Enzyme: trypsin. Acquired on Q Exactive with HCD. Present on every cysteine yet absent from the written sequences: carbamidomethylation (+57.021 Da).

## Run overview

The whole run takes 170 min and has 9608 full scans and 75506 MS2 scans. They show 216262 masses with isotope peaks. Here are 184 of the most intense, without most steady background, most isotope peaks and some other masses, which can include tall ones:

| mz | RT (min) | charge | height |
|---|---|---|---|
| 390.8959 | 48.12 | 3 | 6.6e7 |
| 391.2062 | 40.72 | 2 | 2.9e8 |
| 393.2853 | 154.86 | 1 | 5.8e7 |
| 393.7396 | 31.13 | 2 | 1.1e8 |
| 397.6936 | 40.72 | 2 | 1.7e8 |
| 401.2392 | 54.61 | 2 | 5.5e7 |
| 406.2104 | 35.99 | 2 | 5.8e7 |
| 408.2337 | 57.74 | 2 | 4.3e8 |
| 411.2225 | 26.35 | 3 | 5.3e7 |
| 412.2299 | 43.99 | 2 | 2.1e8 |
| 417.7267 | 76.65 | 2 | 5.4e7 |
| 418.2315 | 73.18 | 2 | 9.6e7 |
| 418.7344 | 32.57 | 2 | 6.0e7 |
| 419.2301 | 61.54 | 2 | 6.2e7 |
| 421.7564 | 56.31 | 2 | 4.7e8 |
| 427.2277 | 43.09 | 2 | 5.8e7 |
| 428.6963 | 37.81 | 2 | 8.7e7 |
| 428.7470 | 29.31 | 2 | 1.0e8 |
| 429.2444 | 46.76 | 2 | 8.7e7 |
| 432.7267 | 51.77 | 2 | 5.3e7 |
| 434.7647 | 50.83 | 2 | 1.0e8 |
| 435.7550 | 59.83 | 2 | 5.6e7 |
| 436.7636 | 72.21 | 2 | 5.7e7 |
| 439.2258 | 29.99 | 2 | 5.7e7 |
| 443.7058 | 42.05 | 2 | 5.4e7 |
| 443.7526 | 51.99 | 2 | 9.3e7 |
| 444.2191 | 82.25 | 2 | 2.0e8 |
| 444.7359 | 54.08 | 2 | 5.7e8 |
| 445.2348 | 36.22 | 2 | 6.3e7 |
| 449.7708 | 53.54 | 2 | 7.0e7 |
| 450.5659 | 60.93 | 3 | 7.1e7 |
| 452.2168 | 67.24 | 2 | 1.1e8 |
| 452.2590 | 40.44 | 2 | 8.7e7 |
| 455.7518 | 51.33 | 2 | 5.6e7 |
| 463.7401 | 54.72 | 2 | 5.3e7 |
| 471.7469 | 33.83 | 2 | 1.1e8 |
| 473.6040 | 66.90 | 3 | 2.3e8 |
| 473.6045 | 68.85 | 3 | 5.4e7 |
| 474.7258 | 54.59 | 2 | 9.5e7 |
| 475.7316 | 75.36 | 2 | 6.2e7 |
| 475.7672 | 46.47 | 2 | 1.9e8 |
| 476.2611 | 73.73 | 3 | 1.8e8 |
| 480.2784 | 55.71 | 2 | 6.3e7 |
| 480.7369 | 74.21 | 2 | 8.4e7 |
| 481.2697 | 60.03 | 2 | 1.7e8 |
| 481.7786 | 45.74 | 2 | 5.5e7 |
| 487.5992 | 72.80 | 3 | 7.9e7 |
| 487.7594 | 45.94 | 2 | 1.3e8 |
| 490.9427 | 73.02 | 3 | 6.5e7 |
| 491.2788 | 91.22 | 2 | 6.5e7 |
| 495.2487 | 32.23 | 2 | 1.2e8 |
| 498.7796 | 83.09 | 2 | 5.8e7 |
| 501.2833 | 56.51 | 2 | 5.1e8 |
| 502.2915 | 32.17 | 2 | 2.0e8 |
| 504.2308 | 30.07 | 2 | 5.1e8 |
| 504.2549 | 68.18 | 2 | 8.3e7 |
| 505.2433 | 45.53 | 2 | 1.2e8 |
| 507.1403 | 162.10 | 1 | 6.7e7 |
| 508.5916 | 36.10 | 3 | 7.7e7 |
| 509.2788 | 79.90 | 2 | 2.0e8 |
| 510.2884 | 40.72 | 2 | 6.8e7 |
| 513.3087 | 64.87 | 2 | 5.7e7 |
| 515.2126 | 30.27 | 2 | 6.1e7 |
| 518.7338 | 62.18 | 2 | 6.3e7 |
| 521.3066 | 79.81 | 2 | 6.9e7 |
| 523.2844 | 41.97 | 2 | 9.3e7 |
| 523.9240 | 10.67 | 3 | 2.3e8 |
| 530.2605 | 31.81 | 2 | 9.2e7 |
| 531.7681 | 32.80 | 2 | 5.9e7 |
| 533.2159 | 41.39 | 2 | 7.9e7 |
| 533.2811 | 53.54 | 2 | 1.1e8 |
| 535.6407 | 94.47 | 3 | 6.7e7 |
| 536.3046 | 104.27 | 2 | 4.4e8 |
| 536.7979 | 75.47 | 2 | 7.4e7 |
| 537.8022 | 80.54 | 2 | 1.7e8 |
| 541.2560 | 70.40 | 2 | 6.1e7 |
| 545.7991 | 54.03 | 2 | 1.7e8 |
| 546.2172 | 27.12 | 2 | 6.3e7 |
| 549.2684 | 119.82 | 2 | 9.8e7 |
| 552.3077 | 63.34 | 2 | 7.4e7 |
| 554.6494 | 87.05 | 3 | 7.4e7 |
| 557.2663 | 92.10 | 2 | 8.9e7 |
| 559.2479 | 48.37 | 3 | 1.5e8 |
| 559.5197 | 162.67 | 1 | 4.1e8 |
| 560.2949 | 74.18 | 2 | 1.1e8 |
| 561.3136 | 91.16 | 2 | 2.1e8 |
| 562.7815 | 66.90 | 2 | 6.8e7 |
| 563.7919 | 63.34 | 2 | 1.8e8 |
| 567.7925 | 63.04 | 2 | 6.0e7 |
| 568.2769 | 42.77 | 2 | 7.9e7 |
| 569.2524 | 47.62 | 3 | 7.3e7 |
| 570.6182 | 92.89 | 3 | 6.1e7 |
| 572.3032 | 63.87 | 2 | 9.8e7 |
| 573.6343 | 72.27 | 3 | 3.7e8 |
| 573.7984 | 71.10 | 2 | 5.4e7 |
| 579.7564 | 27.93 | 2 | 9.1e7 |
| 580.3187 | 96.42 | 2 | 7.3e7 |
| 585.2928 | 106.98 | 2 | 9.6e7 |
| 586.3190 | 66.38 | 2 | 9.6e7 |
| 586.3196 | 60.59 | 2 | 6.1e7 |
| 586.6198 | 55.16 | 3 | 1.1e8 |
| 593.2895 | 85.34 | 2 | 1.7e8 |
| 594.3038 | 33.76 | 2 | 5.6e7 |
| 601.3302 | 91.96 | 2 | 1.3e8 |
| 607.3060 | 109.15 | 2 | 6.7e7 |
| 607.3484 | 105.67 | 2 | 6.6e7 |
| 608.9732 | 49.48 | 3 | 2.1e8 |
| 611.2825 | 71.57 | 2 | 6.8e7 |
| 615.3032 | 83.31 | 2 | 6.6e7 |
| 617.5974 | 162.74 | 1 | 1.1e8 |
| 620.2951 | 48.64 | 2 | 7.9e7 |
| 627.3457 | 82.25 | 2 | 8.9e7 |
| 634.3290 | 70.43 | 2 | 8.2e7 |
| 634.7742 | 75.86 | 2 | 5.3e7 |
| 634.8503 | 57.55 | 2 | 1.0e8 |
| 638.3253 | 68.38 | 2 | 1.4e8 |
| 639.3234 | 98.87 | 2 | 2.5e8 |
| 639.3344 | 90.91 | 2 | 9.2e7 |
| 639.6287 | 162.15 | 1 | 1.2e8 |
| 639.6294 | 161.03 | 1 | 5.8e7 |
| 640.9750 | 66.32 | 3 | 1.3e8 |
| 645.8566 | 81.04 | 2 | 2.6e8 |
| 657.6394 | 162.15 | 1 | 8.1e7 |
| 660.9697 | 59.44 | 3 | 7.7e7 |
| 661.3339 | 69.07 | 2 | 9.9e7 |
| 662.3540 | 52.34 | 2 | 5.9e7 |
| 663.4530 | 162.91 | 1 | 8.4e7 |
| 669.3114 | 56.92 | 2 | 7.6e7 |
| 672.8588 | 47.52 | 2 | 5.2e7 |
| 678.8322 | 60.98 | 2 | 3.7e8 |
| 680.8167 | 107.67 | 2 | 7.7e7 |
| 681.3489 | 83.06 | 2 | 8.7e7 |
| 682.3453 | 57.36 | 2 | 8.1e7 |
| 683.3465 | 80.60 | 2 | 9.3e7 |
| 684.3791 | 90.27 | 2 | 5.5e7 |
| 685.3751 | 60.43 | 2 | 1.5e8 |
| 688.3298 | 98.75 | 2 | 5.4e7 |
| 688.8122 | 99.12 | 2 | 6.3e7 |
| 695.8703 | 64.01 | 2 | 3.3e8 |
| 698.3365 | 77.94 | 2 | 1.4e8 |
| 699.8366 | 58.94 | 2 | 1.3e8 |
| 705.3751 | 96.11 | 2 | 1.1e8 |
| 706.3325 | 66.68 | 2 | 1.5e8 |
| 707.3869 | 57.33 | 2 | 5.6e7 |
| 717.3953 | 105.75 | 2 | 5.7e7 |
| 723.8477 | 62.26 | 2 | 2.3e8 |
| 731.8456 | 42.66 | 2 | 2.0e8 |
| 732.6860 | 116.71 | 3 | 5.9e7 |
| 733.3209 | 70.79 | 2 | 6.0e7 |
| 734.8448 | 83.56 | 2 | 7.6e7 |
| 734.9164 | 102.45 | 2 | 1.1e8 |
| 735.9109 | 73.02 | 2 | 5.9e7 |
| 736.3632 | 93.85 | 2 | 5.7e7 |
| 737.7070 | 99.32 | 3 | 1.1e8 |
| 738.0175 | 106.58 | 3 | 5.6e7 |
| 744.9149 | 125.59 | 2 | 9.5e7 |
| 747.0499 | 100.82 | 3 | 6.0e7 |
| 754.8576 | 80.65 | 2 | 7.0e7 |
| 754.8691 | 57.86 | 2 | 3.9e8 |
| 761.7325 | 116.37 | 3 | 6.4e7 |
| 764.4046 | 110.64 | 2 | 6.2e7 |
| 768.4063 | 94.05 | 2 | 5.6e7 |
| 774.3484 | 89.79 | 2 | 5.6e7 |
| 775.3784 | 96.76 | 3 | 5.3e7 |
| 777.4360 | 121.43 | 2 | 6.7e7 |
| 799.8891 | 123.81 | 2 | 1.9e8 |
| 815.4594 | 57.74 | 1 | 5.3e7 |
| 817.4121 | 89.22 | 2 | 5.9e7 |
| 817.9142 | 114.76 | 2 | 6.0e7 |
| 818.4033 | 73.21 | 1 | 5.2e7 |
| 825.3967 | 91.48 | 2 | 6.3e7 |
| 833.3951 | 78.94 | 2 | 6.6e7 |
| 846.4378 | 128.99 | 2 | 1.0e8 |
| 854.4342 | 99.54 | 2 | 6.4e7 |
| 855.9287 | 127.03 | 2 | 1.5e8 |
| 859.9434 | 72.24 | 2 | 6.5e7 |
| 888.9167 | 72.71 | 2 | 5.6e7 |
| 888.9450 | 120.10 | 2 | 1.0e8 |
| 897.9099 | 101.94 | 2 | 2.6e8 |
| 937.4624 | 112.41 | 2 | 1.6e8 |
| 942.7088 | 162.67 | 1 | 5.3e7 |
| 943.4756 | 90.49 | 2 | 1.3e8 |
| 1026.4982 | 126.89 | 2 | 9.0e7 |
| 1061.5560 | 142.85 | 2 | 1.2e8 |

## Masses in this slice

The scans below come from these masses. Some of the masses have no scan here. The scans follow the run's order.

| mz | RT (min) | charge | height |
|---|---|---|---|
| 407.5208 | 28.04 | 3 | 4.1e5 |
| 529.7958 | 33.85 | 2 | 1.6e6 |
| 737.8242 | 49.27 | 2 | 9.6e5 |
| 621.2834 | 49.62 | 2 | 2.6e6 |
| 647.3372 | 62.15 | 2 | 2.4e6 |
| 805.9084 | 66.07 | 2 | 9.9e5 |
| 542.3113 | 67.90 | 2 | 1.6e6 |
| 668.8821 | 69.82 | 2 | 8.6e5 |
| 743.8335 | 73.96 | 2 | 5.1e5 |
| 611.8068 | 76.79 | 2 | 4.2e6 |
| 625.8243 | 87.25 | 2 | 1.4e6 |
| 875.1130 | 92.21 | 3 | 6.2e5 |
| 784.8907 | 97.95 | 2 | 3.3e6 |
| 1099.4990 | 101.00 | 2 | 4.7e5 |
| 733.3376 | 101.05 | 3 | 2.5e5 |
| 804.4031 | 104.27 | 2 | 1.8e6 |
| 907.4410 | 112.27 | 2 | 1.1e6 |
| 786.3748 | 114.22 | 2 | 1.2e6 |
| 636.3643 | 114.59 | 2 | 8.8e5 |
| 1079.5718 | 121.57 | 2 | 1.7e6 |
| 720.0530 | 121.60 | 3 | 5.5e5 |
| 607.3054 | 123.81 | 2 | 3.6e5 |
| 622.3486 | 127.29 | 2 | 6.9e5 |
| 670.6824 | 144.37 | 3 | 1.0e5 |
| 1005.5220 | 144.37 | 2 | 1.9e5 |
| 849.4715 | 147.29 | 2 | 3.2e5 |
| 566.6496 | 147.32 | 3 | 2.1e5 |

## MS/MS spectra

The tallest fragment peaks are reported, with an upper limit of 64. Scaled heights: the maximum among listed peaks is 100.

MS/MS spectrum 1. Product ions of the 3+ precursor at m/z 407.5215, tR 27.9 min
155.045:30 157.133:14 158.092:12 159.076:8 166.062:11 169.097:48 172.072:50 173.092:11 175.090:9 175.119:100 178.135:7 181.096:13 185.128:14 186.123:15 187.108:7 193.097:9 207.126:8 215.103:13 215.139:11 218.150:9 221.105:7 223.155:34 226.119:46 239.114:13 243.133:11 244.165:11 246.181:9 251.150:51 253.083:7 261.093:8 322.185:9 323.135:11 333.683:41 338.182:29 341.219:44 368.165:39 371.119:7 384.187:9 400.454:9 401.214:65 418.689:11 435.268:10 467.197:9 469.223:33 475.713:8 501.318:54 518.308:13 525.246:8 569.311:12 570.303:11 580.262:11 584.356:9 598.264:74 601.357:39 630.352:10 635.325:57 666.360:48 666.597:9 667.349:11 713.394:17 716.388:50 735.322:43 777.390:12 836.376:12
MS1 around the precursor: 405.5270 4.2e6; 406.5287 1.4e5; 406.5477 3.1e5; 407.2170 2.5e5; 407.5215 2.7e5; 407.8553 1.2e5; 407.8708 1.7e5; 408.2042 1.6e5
Matched peaks: y1 175.119, y2 338.182, y3 469.223, y4 598.264, y5 735.322, y5(2+) 368.165, y6 836.376, y6(2+) 418.689, y7(2+) 475.713, y8(2+) 525.246, b2 172.072, y1-17 158.092, y4-18 580.262, y7-17(2+) 467.197, b2-17 155.045
Leading candidate: GNVNTHEMYR (confident)

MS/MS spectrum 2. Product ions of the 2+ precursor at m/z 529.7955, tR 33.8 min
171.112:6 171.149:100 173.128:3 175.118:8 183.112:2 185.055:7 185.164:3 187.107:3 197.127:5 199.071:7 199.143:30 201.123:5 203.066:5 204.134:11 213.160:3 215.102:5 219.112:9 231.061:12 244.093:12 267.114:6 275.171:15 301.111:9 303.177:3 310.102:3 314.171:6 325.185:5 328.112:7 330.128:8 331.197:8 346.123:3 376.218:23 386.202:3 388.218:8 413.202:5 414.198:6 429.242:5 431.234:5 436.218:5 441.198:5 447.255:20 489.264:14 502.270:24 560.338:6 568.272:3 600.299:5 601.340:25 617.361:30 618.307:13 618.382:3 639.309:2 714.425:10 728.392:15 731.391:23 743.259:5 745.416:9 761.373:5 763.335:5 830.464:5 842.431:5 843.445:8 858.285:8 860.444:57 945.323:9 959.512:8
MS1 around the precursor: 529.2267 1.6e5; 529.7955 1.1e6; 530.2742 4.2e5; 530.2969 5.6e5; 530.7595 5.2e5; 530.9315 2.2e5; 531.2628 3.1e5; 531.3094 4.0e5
Matched peaks: y2 204.134, y3 275.171, y4 376.218, y5 447.255, y6 560.338, y7 617.361, y8 745.416, y9 860.444, y10 959.512, b2 199.143, b3 314.171, y2-17 187.107, y5-18 429.242, y8-17 728.392, y9-18 842.431, a2 171.149, int(GL) 171.112, int(VD) 215.102, int(DQ) 244.093, int(DQG) 301.111, int(DQGL) 414.198
Leading candidate: VVDQGLATAGK (confident)

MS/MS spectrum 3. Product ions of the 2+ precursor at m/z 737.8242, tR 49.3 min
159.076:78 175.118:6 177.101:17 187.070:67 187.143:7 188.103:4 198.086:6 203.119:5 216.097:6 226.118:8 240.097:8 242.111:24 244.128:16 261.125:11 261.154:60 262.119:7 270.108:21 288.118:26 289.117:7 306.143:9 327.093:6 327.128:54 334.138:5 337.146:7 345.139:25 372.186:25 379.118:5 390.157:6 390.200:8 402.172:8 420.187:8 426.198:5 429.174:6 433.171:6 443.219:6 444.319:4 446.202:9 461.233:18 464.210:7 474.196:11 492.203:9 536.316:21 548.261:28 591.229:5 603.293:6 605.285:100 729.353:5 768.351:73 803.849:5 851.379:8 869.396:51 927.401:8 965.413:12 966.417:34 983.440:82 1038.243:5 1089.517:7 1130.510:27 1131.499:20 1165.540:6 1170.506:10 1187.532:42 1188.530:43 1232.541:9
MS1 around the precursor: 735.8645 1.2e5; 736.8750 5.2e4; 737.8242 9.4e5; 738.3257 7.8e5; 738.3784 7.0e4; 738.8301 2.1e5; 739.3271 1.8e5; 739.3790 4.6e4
Matched peaks: y2 261.154, y3 390.200, y4 461.233, y5 548.261, y6 605.285, y7 768.351, y8 869.396, y9 983.440, y10 1130.510, y11 1187.532, b2 187.070, b3 288.118, b4 345.139, b5 492.203, y2-17 244.128, y3-18 372.186, y4-18 443.219, y8-18 851.379, y8-18(2+) 426.198, y9-17 966.417, y11-17 1170.506, b3-18 270.108, b4-18 327.128, b5-18 474.196, a2 159.076, a5 464.210, int(NT-28) 188.103, int(NT-18) 198.086, int(NT) 216.097, int(FN) 262.119, int(TGF) 306.143, int(TGFN) 420.187, y11 isotope 1188.530
Leading candidate: DATGFNTYGSAENK (confident)

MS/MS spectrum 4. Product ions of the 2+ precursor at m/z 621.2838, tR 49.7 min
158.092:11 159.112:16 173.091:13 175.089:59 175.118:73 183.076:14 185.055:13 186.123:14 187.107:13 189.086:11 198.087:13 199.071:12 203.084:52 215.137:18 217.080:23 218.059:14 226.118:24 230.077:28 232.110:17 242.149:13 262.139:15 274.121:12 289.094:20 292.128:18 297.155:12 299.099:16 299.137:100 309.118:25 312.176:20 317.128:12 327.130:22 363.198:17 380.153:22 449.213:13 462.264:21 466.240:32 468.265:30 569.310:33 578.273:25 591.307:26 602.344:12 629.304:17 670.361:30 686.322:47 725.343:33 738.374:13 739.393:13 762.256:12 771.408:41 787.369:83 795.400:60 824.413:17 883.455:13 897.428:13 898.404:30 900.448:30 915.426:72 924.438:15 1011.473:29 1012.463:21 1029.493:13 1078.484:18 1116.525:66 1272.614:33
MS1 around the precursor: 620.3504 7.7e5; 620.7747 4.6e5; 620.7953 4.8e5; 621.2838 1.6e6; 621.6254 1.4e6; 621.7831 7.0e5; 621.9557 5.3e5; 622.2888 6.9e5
Matched peaks: y1 175.118, y3 363.198, y4 462.264, y5 591.307, y6 738.374, y7 795.400, y8 924.438, y9 1011.473, b2 230.077, y1-17 158.092, b3-18 299.099, b7-17 762.256
Leading candidate: DNSEGFEVSTR as its M+1 isotope (probable)

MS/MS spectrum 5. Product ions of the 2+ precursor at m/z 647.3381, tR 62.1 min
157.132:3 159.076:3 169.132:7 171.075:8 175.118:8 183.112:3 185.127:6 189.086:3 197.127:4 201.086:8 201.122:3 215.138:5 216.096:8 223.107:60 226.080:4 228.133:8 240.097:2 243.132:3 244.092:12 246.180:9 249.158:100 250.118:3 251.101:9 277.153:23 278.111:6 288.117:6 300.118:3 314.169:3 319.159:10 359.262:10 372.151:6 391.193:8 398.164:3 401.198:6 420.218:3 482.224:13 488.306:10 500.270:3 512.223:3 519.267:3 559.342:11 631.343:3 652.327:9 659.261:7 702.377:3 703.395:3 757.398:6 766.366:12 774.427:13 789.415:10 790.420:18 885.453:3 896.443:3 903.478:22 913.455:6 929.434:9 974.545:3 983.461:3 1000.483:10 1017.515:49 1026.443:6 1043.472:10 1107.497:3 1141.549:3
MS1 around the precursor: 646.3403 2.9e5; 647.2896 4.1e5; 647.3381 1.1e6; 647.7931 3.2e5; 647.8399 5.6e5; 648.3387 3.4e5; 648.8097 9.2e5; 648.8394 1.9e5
Matched peaks: y2 246.180, y3 359.262, y4 488.306, y5 559.342, y7 774.427, y8 903.478, y9 1017.515, b2 277.153, b3 391.193, y7-17 757.398, y8-18 885.453, y9-17 1000.483, a2 249.158, int(SA) 159.076, int(AE) 201.086, int(EL-28) 215.138, int(QS) 216.096, int(NE-18) 226.080, int(LN) 228.133, int(EL) 243.132, int(NE) 244.092, int(SAE) 288.117, int(AEL) 314.169, int(NEQ) 372.151, int(SAEL) 401.198
Leading candidate: YLNEQSAELVK (probable)

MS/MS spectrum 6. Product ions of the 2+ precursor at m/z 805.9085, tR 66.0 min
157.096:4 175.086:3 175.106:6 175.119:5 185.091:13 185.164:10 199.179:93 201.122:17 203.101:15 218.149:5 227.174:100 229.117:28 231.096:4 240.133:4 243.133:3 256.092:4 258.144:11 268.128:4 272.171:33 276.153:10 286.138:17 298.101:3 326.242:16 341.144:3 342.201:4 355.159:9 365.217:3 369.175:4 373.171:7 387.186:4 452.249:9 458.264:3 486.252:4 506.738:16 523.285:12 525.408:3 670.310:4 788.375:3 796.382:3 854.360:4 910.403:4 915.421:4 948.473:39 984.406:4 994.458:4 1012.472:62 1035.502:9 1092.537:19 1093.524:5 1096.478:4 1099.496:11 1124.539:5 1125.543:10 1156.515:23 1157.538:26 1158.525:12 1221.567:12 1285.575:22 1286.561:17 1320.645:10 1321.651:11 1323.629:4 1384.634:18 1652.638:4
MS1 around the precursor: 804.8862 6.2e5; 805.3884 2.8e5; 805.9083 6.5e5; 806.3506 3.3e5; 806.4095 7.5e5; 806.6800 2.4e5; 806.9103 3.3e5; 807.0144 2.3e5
Matched peaks: y2 218.149, y3 365.217, y4 452.249, y5 523.285, y9 915.421, y10 1012.472, y10(2+) 506.738, y11 1099.496, y12 1156.515, y13 1285.575, y14 1384.634, b2 227.174, b3 326.242, y2-17 201.122, y10-64 948.473, y10-18 994.458, y11-64 1035.502, y13-64 1221.567, a2 199.179, int(SP-28) 157.096, int(SP) 185.091, int(VE) 229.117, int(VEG-18) 268.128, int(VEG) 286.138, int(IVE) 342.201, int(VEGS) 373.171
Leading candidate: IIVEGSPGTSM[+15.9949]ASFAK (confident)

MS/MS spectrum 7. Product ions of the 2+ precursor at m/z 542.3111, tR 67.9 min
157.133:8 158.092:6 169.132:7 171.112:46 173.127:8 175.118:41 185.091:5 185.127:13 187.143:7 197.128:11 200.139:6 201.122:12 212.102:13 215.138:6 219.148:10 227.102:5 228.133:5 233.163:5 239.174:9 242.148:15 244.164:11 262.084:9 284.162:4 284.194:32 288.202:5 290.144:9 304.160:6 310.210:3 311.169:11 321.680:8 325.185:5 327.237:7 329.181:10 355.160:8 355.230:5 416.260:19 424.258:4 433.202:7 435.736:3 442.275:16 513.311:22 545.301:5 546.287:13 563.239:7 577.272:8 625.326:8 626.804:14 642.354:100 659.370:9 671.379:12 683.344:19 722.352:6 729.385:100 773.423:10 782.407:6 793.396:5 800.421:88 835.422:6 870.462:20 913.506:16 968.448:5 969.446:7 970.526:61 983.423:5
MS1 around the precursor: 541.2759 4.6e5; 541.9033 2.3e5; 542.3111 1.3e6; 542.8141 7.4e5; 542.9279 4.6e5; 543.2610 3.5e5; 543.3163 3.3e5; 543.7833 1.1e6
Matched peaks: y1 175.118, y2 288.202, y3 416.260, y4 545.301, y5 642.354, y5(2+) 321.680, y6 729.385, y7 800.421, y8 913.506, y9 970.526, b2 171.112, b3 284.194, b4 355.230, y1-17 158.092, y5-17 625.326, y7-18 782.407, b5-18 424.258, a4 327.237, int(LA-28) 157.133, int(SP) 185.091, int(LA) 185.127, int(PE) 227.102, int(QI) 242.148, int(GLAS) 329.181, int(PEQ) 355.160
Leading candidate: IGLASPEQIR (confident)

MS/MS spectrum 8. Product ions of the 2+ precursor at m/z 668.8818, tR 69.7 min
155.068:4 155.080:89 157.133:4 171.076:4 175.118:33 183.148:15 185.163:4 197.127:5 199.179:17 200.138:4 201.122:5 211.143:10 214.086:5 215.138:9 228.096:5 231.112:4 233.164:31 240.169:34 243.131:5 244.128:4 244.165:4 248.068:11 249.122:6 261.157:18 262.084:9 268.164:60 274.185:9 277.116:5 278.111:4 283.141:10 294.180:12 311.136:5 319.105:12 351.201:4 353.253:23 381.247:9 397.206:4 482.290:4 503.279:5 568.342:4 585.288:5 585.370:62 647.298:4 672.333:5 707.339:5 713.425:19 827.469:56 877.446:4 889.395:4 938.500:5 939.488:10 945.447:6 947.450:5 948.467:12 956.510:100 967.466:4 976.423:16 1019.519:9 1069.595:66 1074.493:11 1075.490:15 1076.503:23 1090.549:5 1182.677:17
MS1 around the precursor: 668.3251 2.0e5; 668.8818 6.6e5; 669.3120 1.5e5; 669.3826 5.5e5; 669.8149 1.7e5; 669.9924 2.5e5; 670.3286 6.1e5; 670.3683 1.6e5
Matched peaks: y1 175.118, y2 274.185, y5 585.370, y6 713.425, y7 827.469, y8 956.510, y9 1069.595, y10 1182.677, b2 155.080, b3 268.164, b4 381.247, y5-17 568.342, y8-18 938.500, y8-17 939.488, a3 240.169, a4 353.253, int(PI-28) 183.148, int(TI-18) 197.127, int(PI) 211.143, int(TI) 215.138, int(IE) 243.131
Leading candidate: GPIIENQPTIVR (confident)

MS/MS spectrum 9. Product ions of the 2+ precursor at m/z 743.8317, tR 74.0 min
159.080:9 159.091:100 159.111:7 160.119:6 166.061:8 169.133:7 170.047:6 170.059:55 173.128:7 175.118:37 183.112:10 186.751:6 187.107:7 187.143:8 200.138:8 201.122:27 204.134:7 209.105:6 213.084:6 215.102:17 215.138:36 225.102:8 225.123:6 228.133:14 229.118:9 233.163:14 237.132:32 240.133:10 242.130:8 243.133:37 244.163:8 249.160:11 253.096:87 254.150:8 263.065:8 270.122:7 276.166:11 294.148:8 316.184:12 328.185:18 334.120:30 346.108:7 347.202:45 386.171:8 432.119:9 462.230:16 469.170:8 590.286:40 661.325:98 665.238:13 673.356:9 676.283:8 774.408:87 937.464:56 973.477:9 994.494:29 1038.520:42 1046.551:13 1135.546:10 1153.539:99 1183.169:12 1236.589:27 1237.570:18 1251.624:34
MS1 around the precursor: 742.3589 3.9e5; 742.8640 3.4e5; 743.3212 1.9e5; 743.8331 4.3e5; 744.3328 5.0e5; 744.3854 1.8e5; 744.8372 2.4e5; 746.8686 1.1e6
Matched peaks: y1 175.118, y2 276.166, y3 347.202, y4 462.230, y5 590.286, y6 661.325, y7 774.408, y8 937.464, y9 1038.520, y10 1153.539, b2 334.120, y10-18 1135.546, b2-64 270.122, imm. W 159.091
Leading candidate: WM[+15.9949]DTYLAQDATR (confident)

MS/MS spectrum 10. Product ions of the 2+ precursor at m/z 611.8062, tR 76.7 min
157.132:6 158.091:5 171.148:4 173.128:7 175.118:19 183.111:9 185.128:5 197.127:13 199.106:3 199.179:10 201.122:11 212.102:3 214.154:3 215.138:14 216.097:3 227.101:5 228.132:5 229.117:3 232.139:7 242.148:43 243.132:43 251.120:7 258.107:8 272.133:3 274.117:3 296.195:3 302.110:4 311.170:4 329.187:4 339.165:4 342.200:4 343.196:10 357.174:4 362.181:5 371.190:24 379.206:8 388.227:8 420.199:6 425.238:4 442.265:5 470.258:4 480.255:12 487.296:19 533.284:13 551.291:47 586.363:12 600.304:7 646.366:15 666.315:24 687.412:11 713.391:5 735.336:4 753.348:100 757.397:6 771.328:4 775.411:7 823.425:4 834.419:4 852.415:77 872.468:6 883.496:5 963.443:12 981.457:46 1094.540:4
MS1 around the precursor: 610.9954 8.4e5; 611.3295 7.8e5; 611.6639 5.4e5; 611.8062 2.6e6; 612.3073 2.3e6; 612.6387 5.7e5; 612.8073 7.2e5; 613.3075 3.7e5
Matched peaks: y1 175.118, y2 232.139, y3 379.206, y4 480.255, y5 551.291, y6 666.315, y7 753.348, y8 852.415, y9 981.457, y10 1094.540, b3 242.148, b4 371.190, b5 470.258, y1-17 158.091, y3-17 362.181, y5-18 533.284, y7-18 735.336, y9-18 963.443, a3 214.154, a4 343.196, a5 442.265, int(AL-28) 157.132, int(AL) 185.128, int(EV-28) 201.122, int(LE-28) 215.138, int(EV) 229.117, int(LE) 243.132, int(LEV) 342.200
Leading candidate: GALEVSDATFGR (confident)

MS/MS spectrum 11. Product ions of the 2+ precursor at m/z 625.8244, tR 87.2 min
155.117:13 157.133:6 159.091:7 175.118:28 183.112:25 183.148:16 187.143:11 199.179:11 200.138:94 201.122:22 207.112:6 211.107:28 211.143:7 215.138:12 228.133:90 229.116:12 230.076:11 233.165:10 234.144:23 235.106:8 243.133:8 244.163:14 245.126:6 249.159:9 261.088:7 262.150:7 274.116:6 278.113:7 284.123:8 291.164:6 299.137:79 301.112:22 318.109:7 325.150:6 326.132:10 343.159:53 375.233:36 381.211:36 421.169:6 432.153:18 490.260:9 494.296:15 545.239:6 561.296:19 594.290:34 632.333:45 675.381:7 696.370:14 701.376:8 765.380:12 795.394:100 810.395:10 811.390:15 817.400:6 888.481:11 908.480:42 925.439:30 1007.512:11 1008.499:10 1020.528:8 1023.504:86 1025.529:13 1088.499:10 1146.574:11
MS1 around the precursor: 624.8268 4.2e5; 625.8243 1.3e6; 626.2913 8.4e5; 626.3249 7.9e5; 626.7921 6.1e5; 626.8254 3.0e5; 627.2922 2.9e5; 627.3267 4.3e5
Matched peaks: y1 175.118, y2 262.150, y3 375.233, y4 490.260, y5 561.296, y6 632.333, y7 795.394, y8 908.480, y9 1023.504, b2 228.133, b3 343.159, y2-17 245.126, b2-17 211.107, b3-18 325.150, b3-17 326.132, a2 200.138, int(IS-18) 183.112, int(IS) 201.122, int(YA-28) 207.112, int(LD) 229.116, int(YA) 235.106, int(YAAD) 421.169
Leading candidate: NLDIYAADISR (confident)

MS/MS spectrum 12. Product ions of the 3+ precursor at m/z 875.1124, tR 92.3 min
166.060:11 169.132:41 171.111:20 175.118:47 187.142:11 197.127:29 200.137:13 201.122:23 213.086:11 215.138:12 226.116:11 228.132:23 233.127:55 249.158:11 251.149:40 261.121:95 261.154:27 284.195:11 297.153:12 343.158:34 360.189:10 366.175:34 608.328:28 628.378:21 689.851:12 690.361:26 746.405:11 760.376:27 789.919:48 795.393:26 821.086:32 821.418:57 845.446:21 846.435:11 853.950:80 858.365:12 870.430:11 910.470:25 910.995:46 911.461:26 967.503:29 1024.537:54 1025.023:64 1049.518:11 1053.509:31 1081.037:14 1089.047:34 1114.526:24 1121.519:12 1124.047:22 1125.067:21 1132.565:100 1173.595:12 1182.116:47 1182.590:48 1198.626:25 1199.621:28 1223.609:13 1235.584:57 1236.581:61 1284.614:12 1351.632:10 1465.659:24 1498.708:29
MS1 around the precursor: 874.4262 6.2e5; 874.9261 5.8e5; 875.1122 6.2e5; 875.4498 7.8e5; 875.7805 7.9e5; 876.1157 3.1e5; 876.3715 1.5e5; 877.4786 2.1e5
Matched peaks: y1 175.118, y6 628.378, y11(2+) 608.328, y12(2+) 689.851, y13(2+) 746.405, y14(2+) 789.919, y15(2+) 853.950, y17(2+) 967.503, y18(2+) 1024.537, y19(2+) 1089.047, y20(2+) 1132.565, y21(2+) 1182.116, b2 261.121, b3 360.189, y11-17 1198.626, y15-17(2+) 845.446, y20-17(2+) 1124.047, y21-17(2+) 1173.595, b10-18 1114.526, a2 233.127, int(PV-28) 169.132, int(VA) 171.111, int(PV) 197.127, int(NI-28) 200.137, int(SI) 201.122, int(NI) 228.132, y11-17 isotope 1199.621
Leading candidate: YPVSENNIQSIYPNGYRPVSVAR (confident)

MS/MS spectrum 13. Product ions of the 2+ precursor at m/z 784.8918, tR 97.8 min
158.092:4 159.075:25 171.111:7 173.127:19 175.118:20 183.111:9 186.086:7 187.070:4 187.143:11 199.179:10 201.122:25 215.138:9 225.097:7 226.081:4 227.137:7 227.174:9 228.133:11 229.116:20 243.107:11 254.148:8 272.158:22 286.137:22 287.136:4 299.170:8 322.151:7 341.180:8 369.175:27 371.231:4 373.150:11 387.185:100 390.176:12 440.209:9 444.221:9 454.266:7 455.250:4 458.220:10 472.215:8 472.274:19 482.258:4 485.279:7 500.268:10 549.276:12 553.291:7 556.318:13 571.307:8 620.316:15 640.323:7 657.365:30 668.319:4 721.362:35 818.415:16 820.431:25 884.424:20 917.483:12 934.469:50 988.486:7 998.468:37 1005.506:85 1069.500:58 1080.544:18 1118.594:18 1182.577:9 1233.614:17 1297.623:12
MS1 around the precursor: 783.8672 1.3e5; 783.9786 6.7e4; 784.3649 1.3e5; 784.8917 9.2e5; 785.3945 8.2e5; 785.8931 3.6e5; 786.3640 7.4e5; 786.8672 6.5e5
Matched peaks: y1 175.118, y2 322.151, y4 549.276, y5 620.316, y6 721.362, y7 884.424, y8 998.468, y9 1069.500, y10 1182.577, y11 1297.623, b2 159.075, b3 272.158, b4 387.185, b5 500.268, b6 571.307, y1-17 158.092, y4-64 485.279, y5-64 556.318, y6-64 657.365, y7-64 820.431, y8-64 934.469, y9-64 1005.506, y10-64 1118.594, y11-64 1233.614, b3-18 254.148, b4-18 369.175, b5-18 482.258, b6-18 553.291, b7-17 668.319, a5 472.274, int(GL) 171.111, int(AN) 186.086, int(LD-28) 201.122, int(NI) 228.133, int(LD) 229.116, int(GLD) 286.137, int(TAN) 287.136, int(IAN) 299.170
Leading candidate: TGLDIANYTANIM[+15.9949]R (confident)

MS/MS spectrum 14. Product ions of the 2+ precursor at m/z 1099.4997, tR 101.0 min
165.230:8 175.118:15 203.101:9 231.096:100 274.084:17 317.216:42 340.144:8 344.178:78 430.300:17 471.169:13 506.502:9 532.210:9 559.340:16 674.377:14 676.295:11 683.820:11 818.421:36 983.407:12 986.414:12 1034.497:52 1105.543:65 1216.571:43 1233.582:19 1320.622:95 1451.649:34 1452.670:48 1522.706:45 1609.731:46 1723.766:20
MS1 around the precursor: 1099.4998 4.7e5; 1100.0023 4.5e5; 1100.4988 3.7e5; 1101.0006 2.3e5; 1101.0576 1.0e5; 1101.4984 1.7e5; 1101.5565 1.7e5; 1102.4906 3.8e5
Matched peaks: y3 317.216, y4 430.300, y5 559.340, y6 674.377, y8 818.421, y10 1034.497, y11 1105.543, y12 1233.582, y13 1320.622, y14 1451.649, y15 1522.706, y16 1609.731, y17 1723.766, b2 231.096, b3 344.178, b6 676.295, y12-17 1216.571, a2 203.101
Leading candidate: TELMNSAMSQASEGSDELGIK (confident)

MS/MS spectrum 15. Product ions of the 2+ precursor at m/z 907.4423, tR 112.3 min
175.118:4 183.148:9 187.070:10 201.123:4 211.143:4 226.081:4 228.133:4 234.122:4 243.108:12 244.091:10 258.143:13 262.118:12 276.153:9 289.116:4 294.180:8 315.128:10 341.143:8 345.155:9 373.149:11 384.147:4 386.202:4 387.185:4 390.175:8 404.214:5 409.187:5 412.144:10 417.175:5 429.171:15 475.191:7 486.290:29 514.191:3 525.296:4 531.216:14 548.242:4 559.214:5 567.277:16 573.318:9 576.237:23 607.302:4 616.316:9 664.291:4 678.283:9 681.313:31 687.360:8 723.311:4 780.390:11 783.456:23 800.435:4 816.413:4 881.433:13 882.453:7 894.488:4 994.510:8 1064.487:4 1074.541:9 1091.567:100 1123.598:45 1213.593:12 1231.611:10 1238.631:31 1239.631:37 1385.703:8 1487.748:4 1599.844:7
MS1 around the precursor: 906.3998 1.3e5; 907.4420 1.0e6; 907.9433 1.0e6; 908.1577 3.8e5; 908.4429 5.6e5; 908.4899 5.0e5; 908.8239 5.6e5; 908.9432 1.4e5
Matched peaks: y2 276.153, y3 404.214, y4 567.277, y5 681.313, y6 780.390, y7 881.433, y8 994.510, y9 1091.567, y10 1238.631, y11 1385.703, b2 187.070, b3 315.128, b4 429.171, b5 576.237, b6 723.311, y2-18 258.143, y3-18 386.202, y3-17 387.185, y5-17 664.291, y9-17 1074.541, b4-17 412.144, b5-17 559.214, a5 548.242, int(PL-28) 183.148, int(TV) 201.123, int(PL) 211.143, int(NF-28) 234.122, int(QN) 243.108, int(DQ) 244.091, int(NF) 262.118, int(QNF) 390.175, int(NFF) 409.187, int(PLTVN) 525.296, y10 isotope 1239.631
Leading candidate: ADQNFFPLTVNYQEK (confident)

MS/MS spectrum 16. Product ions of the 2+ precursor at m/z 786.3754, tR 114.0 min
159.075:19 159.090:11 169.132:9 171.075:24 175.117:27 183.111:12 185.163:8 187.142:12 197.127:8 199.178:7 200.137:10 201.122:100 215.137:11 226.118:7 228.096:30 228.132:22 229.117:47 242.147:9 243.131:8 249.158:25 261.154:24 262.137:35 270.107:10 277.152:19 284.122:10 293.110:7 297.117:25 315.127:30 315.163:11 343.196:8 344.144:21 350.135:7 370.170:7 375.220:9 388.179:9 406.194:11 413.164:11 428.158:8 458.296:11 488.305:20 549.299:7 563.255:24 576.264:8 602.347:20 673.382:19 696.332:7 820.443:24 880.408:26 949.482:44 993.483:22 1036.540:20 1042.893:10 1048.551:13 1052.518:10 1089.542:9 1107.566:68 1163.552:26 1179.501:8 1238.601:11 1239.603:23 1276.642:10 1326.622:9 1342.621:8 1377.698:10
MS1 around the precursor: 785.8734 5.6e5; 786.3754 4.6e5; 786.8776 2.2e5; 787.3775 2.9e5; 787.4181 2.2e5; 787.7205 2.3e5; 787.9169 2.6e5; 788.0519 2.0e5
Matched peaks: y2 262.137, y3 375.220, y4 488.305, y5 602.347, y6 673.382, y7 820.443, y8 949.482, y10 1107.566, y11 1238.601, y10-18 1089.542, b3-18 228.096, b4-18 315.127, b12-17 1179.501, y11 isotope 1239.603
Leading candidate: GSTSMGTEFANLIDK as its M+1 isotope (confident)

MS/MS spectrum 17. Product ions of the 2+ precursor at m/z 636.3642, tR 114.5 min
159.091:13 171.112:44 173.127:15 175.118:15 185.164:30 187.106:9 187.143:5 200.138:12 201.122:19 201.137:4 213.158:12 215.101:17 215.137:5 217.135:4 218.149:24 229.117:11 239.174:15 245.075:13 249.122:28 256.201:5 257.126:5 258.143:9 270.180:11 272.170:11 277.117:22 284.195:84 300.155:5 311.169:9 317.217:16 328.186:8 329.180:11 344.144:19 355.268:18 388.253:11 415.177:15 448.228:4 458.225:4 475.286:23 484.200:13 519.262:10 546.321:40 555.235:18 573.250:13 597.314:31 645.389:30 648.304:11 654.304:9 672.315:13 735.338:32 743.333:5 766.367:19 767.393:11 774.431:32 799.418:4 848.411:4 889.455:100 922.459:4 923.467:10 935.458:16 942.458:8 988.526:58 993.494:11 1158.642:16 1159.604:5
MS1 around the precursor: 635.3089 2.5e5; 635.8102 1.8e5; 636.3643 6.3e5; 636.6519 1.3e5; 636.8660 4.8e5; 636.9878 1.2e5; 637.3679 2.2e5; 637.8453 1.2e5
Matched peaks: y2 218.149, y3 317.217, y4 388.253, y5 475.286, y6 546.321, y7 645.389, y8 774.431, y9 889.455, y10 988.526, b2 171.112, b3 284.195, y2-18 200.138, y2-17 201.122, a3 256.201, int(LV-28) 185.164, int(VD-28) 187.106, int(LV) 213.158, int(VD) 215.101, int(EV) 229.117, int(DE) 245.075, int(VAS) 258.143, int(GLV) 270.180, int(EVA) 300.155, int(LVD) 328.186, int(VASA) 329.180, int(VDE) 344.144, int(DEVA) 415.177
Leading candidate: LGLVDEVASAVAK (confident)

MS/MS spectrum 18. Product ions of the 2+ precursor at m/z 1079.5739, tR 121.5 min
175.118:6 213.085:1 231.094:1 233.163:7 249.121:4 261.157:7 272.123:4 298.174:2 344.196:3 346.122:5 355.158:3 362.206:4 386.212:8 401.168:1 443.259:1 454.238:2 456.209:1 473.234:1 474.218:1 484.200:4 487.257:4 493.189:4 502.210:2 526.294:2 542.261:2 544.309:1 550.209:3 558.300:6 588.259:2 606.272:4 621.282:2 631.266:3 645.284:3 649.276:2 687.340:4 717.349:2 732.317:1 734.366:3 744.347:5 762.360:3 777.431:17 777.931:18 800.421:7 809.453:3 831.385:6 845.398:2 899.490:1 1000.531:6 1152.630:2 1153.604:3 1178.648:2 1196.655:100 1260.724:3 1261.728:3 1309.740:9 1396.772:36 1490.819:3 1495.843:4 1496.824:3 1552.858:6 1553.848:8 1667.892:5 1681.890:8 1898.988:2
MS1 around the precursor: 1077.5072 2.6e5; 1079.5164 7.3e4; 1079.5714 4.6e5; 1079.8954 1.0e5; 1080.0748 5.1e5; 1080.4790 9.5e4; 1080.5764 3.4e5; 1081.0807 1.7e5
Matched peaks: y1 175.118, y3 386.212, y4 487.257, y5 558.300, y6 687.340, y7 800.421, y8 899.490, y9 1000.531, y11 1196.655, y12 1309.740, y13 1396.772, y14 1495.843, y15 1552.858, y16 1667.892, b2 261.157, b3 362.206, b5 606.272, b7 762.360, y11-18 1178.648, b3-18 344.196, b4-18 473.234, b5-18 588.259, b6-18 645.284, b7-18 744.347, b8-18 831.385, a2 233.163, a7 734.366, int(TE-18) 213.085, int(TE) 231.094, int(FT) 249.121, int(DGV) 272.123, int(SIP) 298.174, int(TED) 346.122, int(FTED) 493.189, y15 isotope 1553.848
Leading candidate: IFTEDGVSIPVTVIEATPNR (confident)

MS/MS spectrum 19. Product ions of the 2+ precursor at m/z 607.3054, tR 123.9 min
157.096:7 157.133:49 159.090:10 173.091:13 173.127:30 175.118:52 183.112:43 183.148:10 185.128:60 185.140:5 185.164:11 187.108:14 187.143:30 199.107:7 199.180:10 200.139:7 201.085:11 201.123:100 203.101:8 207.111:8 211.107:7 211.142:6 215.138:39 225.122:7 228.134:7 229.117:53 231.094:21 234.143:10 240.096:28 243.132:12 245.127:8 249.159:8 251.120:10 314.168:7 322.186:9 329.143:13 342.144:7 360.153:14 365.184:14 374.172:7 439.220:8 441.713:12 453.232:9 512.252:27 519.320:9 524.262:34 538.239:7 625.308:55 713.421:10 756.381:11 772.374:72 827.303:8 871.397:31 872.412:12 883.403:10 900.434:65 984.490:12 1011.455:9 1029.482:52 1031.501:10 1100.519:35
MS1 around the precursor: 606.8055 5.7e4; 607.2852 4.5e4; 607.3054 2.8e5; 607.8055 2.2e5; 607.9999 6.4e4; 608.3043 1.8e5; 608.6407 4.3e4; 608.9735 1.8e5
Matched peaks: y2 234.143, y3 365.184, y4 512.252, y6 756.381, y7 871.397, y8 984.490, b2 229.117, b2-18 211.107, b4-18 439.220, a2 201.123
Leading candidate: EVIDLMFMSK as its M+1 isotope (confident)

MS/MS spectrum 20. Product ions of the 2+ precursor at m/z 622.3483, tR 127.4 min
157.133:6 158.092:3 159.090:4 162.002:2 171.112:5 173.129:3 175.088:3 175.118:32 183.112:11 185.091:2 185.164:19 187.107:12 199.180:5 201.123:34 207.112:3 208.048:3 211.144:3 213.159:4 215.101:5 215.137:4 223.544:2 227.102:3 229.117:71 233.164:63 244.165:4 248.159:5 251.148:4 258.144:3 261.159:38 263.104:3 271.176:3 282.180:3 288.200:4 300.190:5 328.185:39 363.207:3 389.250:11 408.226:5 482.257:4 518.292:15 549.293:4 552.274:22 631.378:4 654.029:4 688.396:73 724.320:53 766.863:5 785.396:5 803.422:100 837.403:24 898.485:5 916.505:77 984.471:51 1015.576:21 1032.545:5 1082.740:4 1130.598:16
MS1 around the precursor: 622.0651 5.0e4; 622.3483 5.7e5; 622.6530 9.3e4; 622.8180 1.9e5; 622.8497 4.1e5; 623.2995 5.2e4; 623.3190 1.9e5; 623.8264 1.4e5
Matched peaks: y1 175.118, y2 288.200, y3 389.250, y4 518.292, y5 631.378, y6 688.396, y7 803.422, y8 916.505, y9 1015.576, y10 1130.598, b2 229.117, b3 328.185, y1-17 158.092, y2-17 271.176, a2 201.123, a3 300.190, int(GL) 171.112, int(VL-28) 185.164, int(DV-28) 187.107, int(VL) 213.159, int(DV) 215.101, int(TL) 215.137
Leading candidate: LDVLDGLETLR (confident)

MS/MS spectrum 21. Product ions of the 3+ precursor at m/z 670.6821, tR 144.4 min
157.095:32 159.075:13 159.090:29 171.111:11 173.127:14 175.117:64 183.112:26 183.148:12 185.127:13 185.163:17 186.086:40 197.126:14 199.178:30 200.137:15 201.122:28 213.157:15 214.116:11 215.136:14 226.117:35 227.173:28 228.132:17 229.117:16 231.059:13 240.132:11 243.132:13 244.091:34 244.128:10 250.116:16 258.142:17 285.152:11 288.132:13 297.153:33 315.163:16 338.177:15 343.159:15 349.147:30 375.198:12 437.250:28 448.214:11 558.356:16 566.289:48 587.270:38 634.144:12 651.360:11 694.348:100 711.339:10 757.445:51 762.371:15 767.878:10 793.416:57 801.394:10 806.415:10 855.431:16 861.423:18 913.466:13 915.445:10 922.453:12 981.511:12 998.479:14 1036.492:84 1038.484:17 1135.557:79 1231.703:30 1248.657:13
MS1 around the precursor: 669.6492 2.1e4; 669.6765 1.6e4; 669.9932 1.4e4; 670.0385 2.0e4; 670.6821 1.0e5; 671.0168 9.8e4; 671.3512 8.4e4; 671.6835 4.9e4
Matched peaks: y1 175.117, y2 338.177, y3 437.250, y4 566.289, y5 694.348, y6 793.416, y7 922.453, y8 1036.492, y9 1135.557, y10 1248.657, b2 157.095, b3 244.128, b4 315.163, b8 762.371, b3-18 226.117, b4-18 297.153, int(SA) 159.075, int(AV) 171.111, int(IV-28) 185.163, int(AN) 186.086, int(VQ-28) 200.137, int(EV-28) 201.122, int(IV) 213.157, int(VN) 214.116, int(VQ) 228.132, int(EV) 229.117, int(VSA-18) 240.132, int(NE) 244.091, int(VSA) 258.142, int(VAN) 285.152, int(VNE) 343.159, int(ANY) 349.147, int(VANY) 448.214
Leading candidate: GVSAVANYIVNEVQEVYR (confident)

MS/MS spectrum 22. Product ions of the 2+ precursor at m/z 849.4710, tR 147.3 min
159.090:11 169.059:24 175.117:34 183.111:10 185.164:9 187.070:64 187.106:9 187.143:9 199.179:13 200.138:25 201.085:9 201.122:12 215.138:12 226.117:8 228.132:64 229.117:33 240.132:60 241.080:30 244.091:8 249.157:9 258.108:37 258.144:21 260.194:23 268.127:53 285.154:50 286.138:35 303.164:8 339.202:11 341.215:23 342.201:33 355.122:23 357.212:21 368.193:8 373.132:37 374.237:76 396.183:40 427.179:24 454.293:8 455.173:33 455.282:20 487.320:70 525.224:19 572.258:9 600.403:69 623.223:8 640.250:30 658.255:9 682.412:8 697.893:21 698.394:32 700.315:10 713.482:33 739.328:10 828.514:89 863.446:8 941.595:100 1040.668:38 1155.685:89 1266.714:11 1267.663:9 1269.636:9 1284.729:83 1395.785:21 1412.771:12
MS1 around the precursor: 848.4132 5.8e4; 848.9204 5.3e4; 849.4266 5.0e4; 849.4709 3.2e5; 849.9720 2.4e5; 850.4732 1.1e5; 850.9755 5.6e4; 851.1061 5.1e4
Matched peaks: y2 260.194, y3 374.237, y4 487.320, y5 600.403, y6 713.482, y7 828.514, y8 941.595, y9 1040.668, y10 1155.685, y11 1284.729, b2 187.070, b3 286.138, y3-17 357.212, y11-18 1266.714, y12-18(2+) 697.893, b2-18 169.059, b3-18 268.127, b4-18 396.183, b5-18 525.224, b6-18 640.250, a3 258.144, int(VQ-28) 200.138, int(ID-28) 201.122, int(VQ) 228.132, int(ID) 229.117, int(QE) 258.108, int(GVQ) 285.154, int(LLN) 341.215, int(IDI) 342.201, int(QED-18) 355.122, int(QED) 373.132, int(IDIL) 455.282, y12-18(2+) isotope 698.394
Leading candidate: EGVQEDVIDILLNLK (confident)

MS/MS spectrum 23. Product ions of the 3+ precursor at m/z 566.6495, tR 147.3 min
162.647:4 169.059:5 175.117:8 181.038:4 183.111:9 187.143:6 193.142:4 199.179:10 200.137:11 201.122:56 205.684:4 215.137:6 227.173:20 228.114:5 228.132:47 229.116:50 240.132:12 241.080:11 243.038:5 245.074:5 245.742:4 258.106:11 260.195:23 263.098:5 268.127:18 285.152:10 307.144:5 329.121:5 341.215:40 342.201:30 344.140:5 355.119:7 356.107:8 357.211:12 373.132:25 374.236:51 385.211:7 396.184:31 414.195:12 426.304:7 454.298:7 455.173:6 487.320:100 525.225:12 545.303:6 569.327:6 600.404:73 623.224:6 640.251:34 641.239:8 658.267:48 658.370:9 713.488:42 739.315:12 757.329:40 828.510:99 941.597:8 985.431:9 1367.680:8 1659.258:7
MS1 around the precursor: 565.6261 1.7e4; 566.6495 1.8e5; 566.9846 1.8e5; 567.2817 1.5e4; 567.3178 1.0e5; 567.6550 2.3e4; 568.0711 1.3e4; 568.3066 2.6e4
Same neutral mass as scan 22, in a different charge state and at about the same time. Shared peaks include scan 22's y2, y3, y4, y5, y6, y7 and y8.
Matched peaks: y2 260.195, y3 374.236, y4 487.320, y5 600.404, y6 713.488, y7 828.510, y8 941.597, b4 414.195, b6 658.267, b7 757.329, b9 985.431, y3-17 357.211, b2-18 169.059, b3-18 268.127, b4-18 396.184, b5-18 525.225, b6-18 640.251, b6-17 641.239, b7-18 739.315, int(IL-28) 199.179, int(VQ-28) 200.137, int(ID-28) 201.122, int(IL) 227.173, int(VQ) 228.132, int(ID) 229.116, int(ED) 245.074, int(QE) 258.106, int(GVQ) 285.152, int(LLN) 341.215, int(IDI) 342.201, int(EDV) 344.140, int(QED-18) 355.119, int(QED) 373.132, int(ILLN) 454.298
Leading candidate: EGVQEDVIDILLNLK (confident)

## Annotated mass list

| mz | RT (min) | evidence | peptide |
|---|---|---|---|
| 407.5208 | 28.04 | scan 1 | GNVNTHEMYR |
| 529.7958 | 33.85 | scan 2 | VVDQGLATAGK |
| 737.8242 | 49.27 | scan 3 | DATGFNTYGSAENK |
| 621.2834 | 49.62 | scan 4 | DNSEGFEVSTR as its M+1 isotope |
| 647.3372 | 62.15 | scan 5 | YLNEQSAELVK |
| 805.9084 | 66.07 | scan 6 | IIVEGSPGTSM[+15.9949]ASFAK |
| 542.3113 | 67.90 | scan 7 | IGLASPEQIR |
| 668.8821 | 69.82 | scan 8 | GPIIENQPTIVR |
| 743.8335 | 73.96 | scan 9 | WM[+15.9949]DTYLAQDATR |
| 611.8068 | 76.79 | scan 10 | GALEVSDATFGR |
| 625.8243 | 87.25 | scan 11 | NLDIYAADISR |
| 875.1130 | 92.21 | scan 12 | YPVSENNIQSIYPNGYRPVSVAR |
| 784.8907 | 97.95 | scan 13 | TGLDIANYTANIM[+15.9949]R |
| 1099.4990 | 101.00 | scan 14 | TELMNSAMSQASEGSDELGIK |
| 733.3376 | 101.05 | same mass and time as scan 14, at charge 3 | TELMNSAMSQASEGSDELGIK |
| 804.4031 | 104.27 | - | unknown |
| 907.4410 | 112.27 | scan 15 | ADQNFFPLTVNYQEK |
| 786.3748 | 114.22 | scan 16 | GSTSMGTEFANLIDK as its M+1 isotope |
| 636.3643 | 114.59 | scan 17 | LGLVDEVASAVAK |
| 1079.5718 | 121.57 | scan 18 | IFTEDGVSIPVTVIEATPNR |
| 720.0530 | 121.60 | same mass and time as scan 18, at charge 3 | IFTEDGVSIPVTVIEATPNR |
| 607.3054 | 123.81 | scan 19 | EVIDLMFMSK as its M+1 isotope |
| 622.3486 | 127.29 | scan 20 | LDVLDGLETLR |
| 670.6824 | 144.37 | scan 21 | GVSAVANYIVNEVQEVYR |
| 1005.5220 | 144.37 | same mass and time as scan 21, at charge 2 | GVSAVANYIVNEVQEVYR |
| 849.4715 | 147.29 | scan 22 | EGVQEDVIDILLNLK |
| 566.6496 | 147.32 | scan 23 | EGVQEDVIDILLNLK |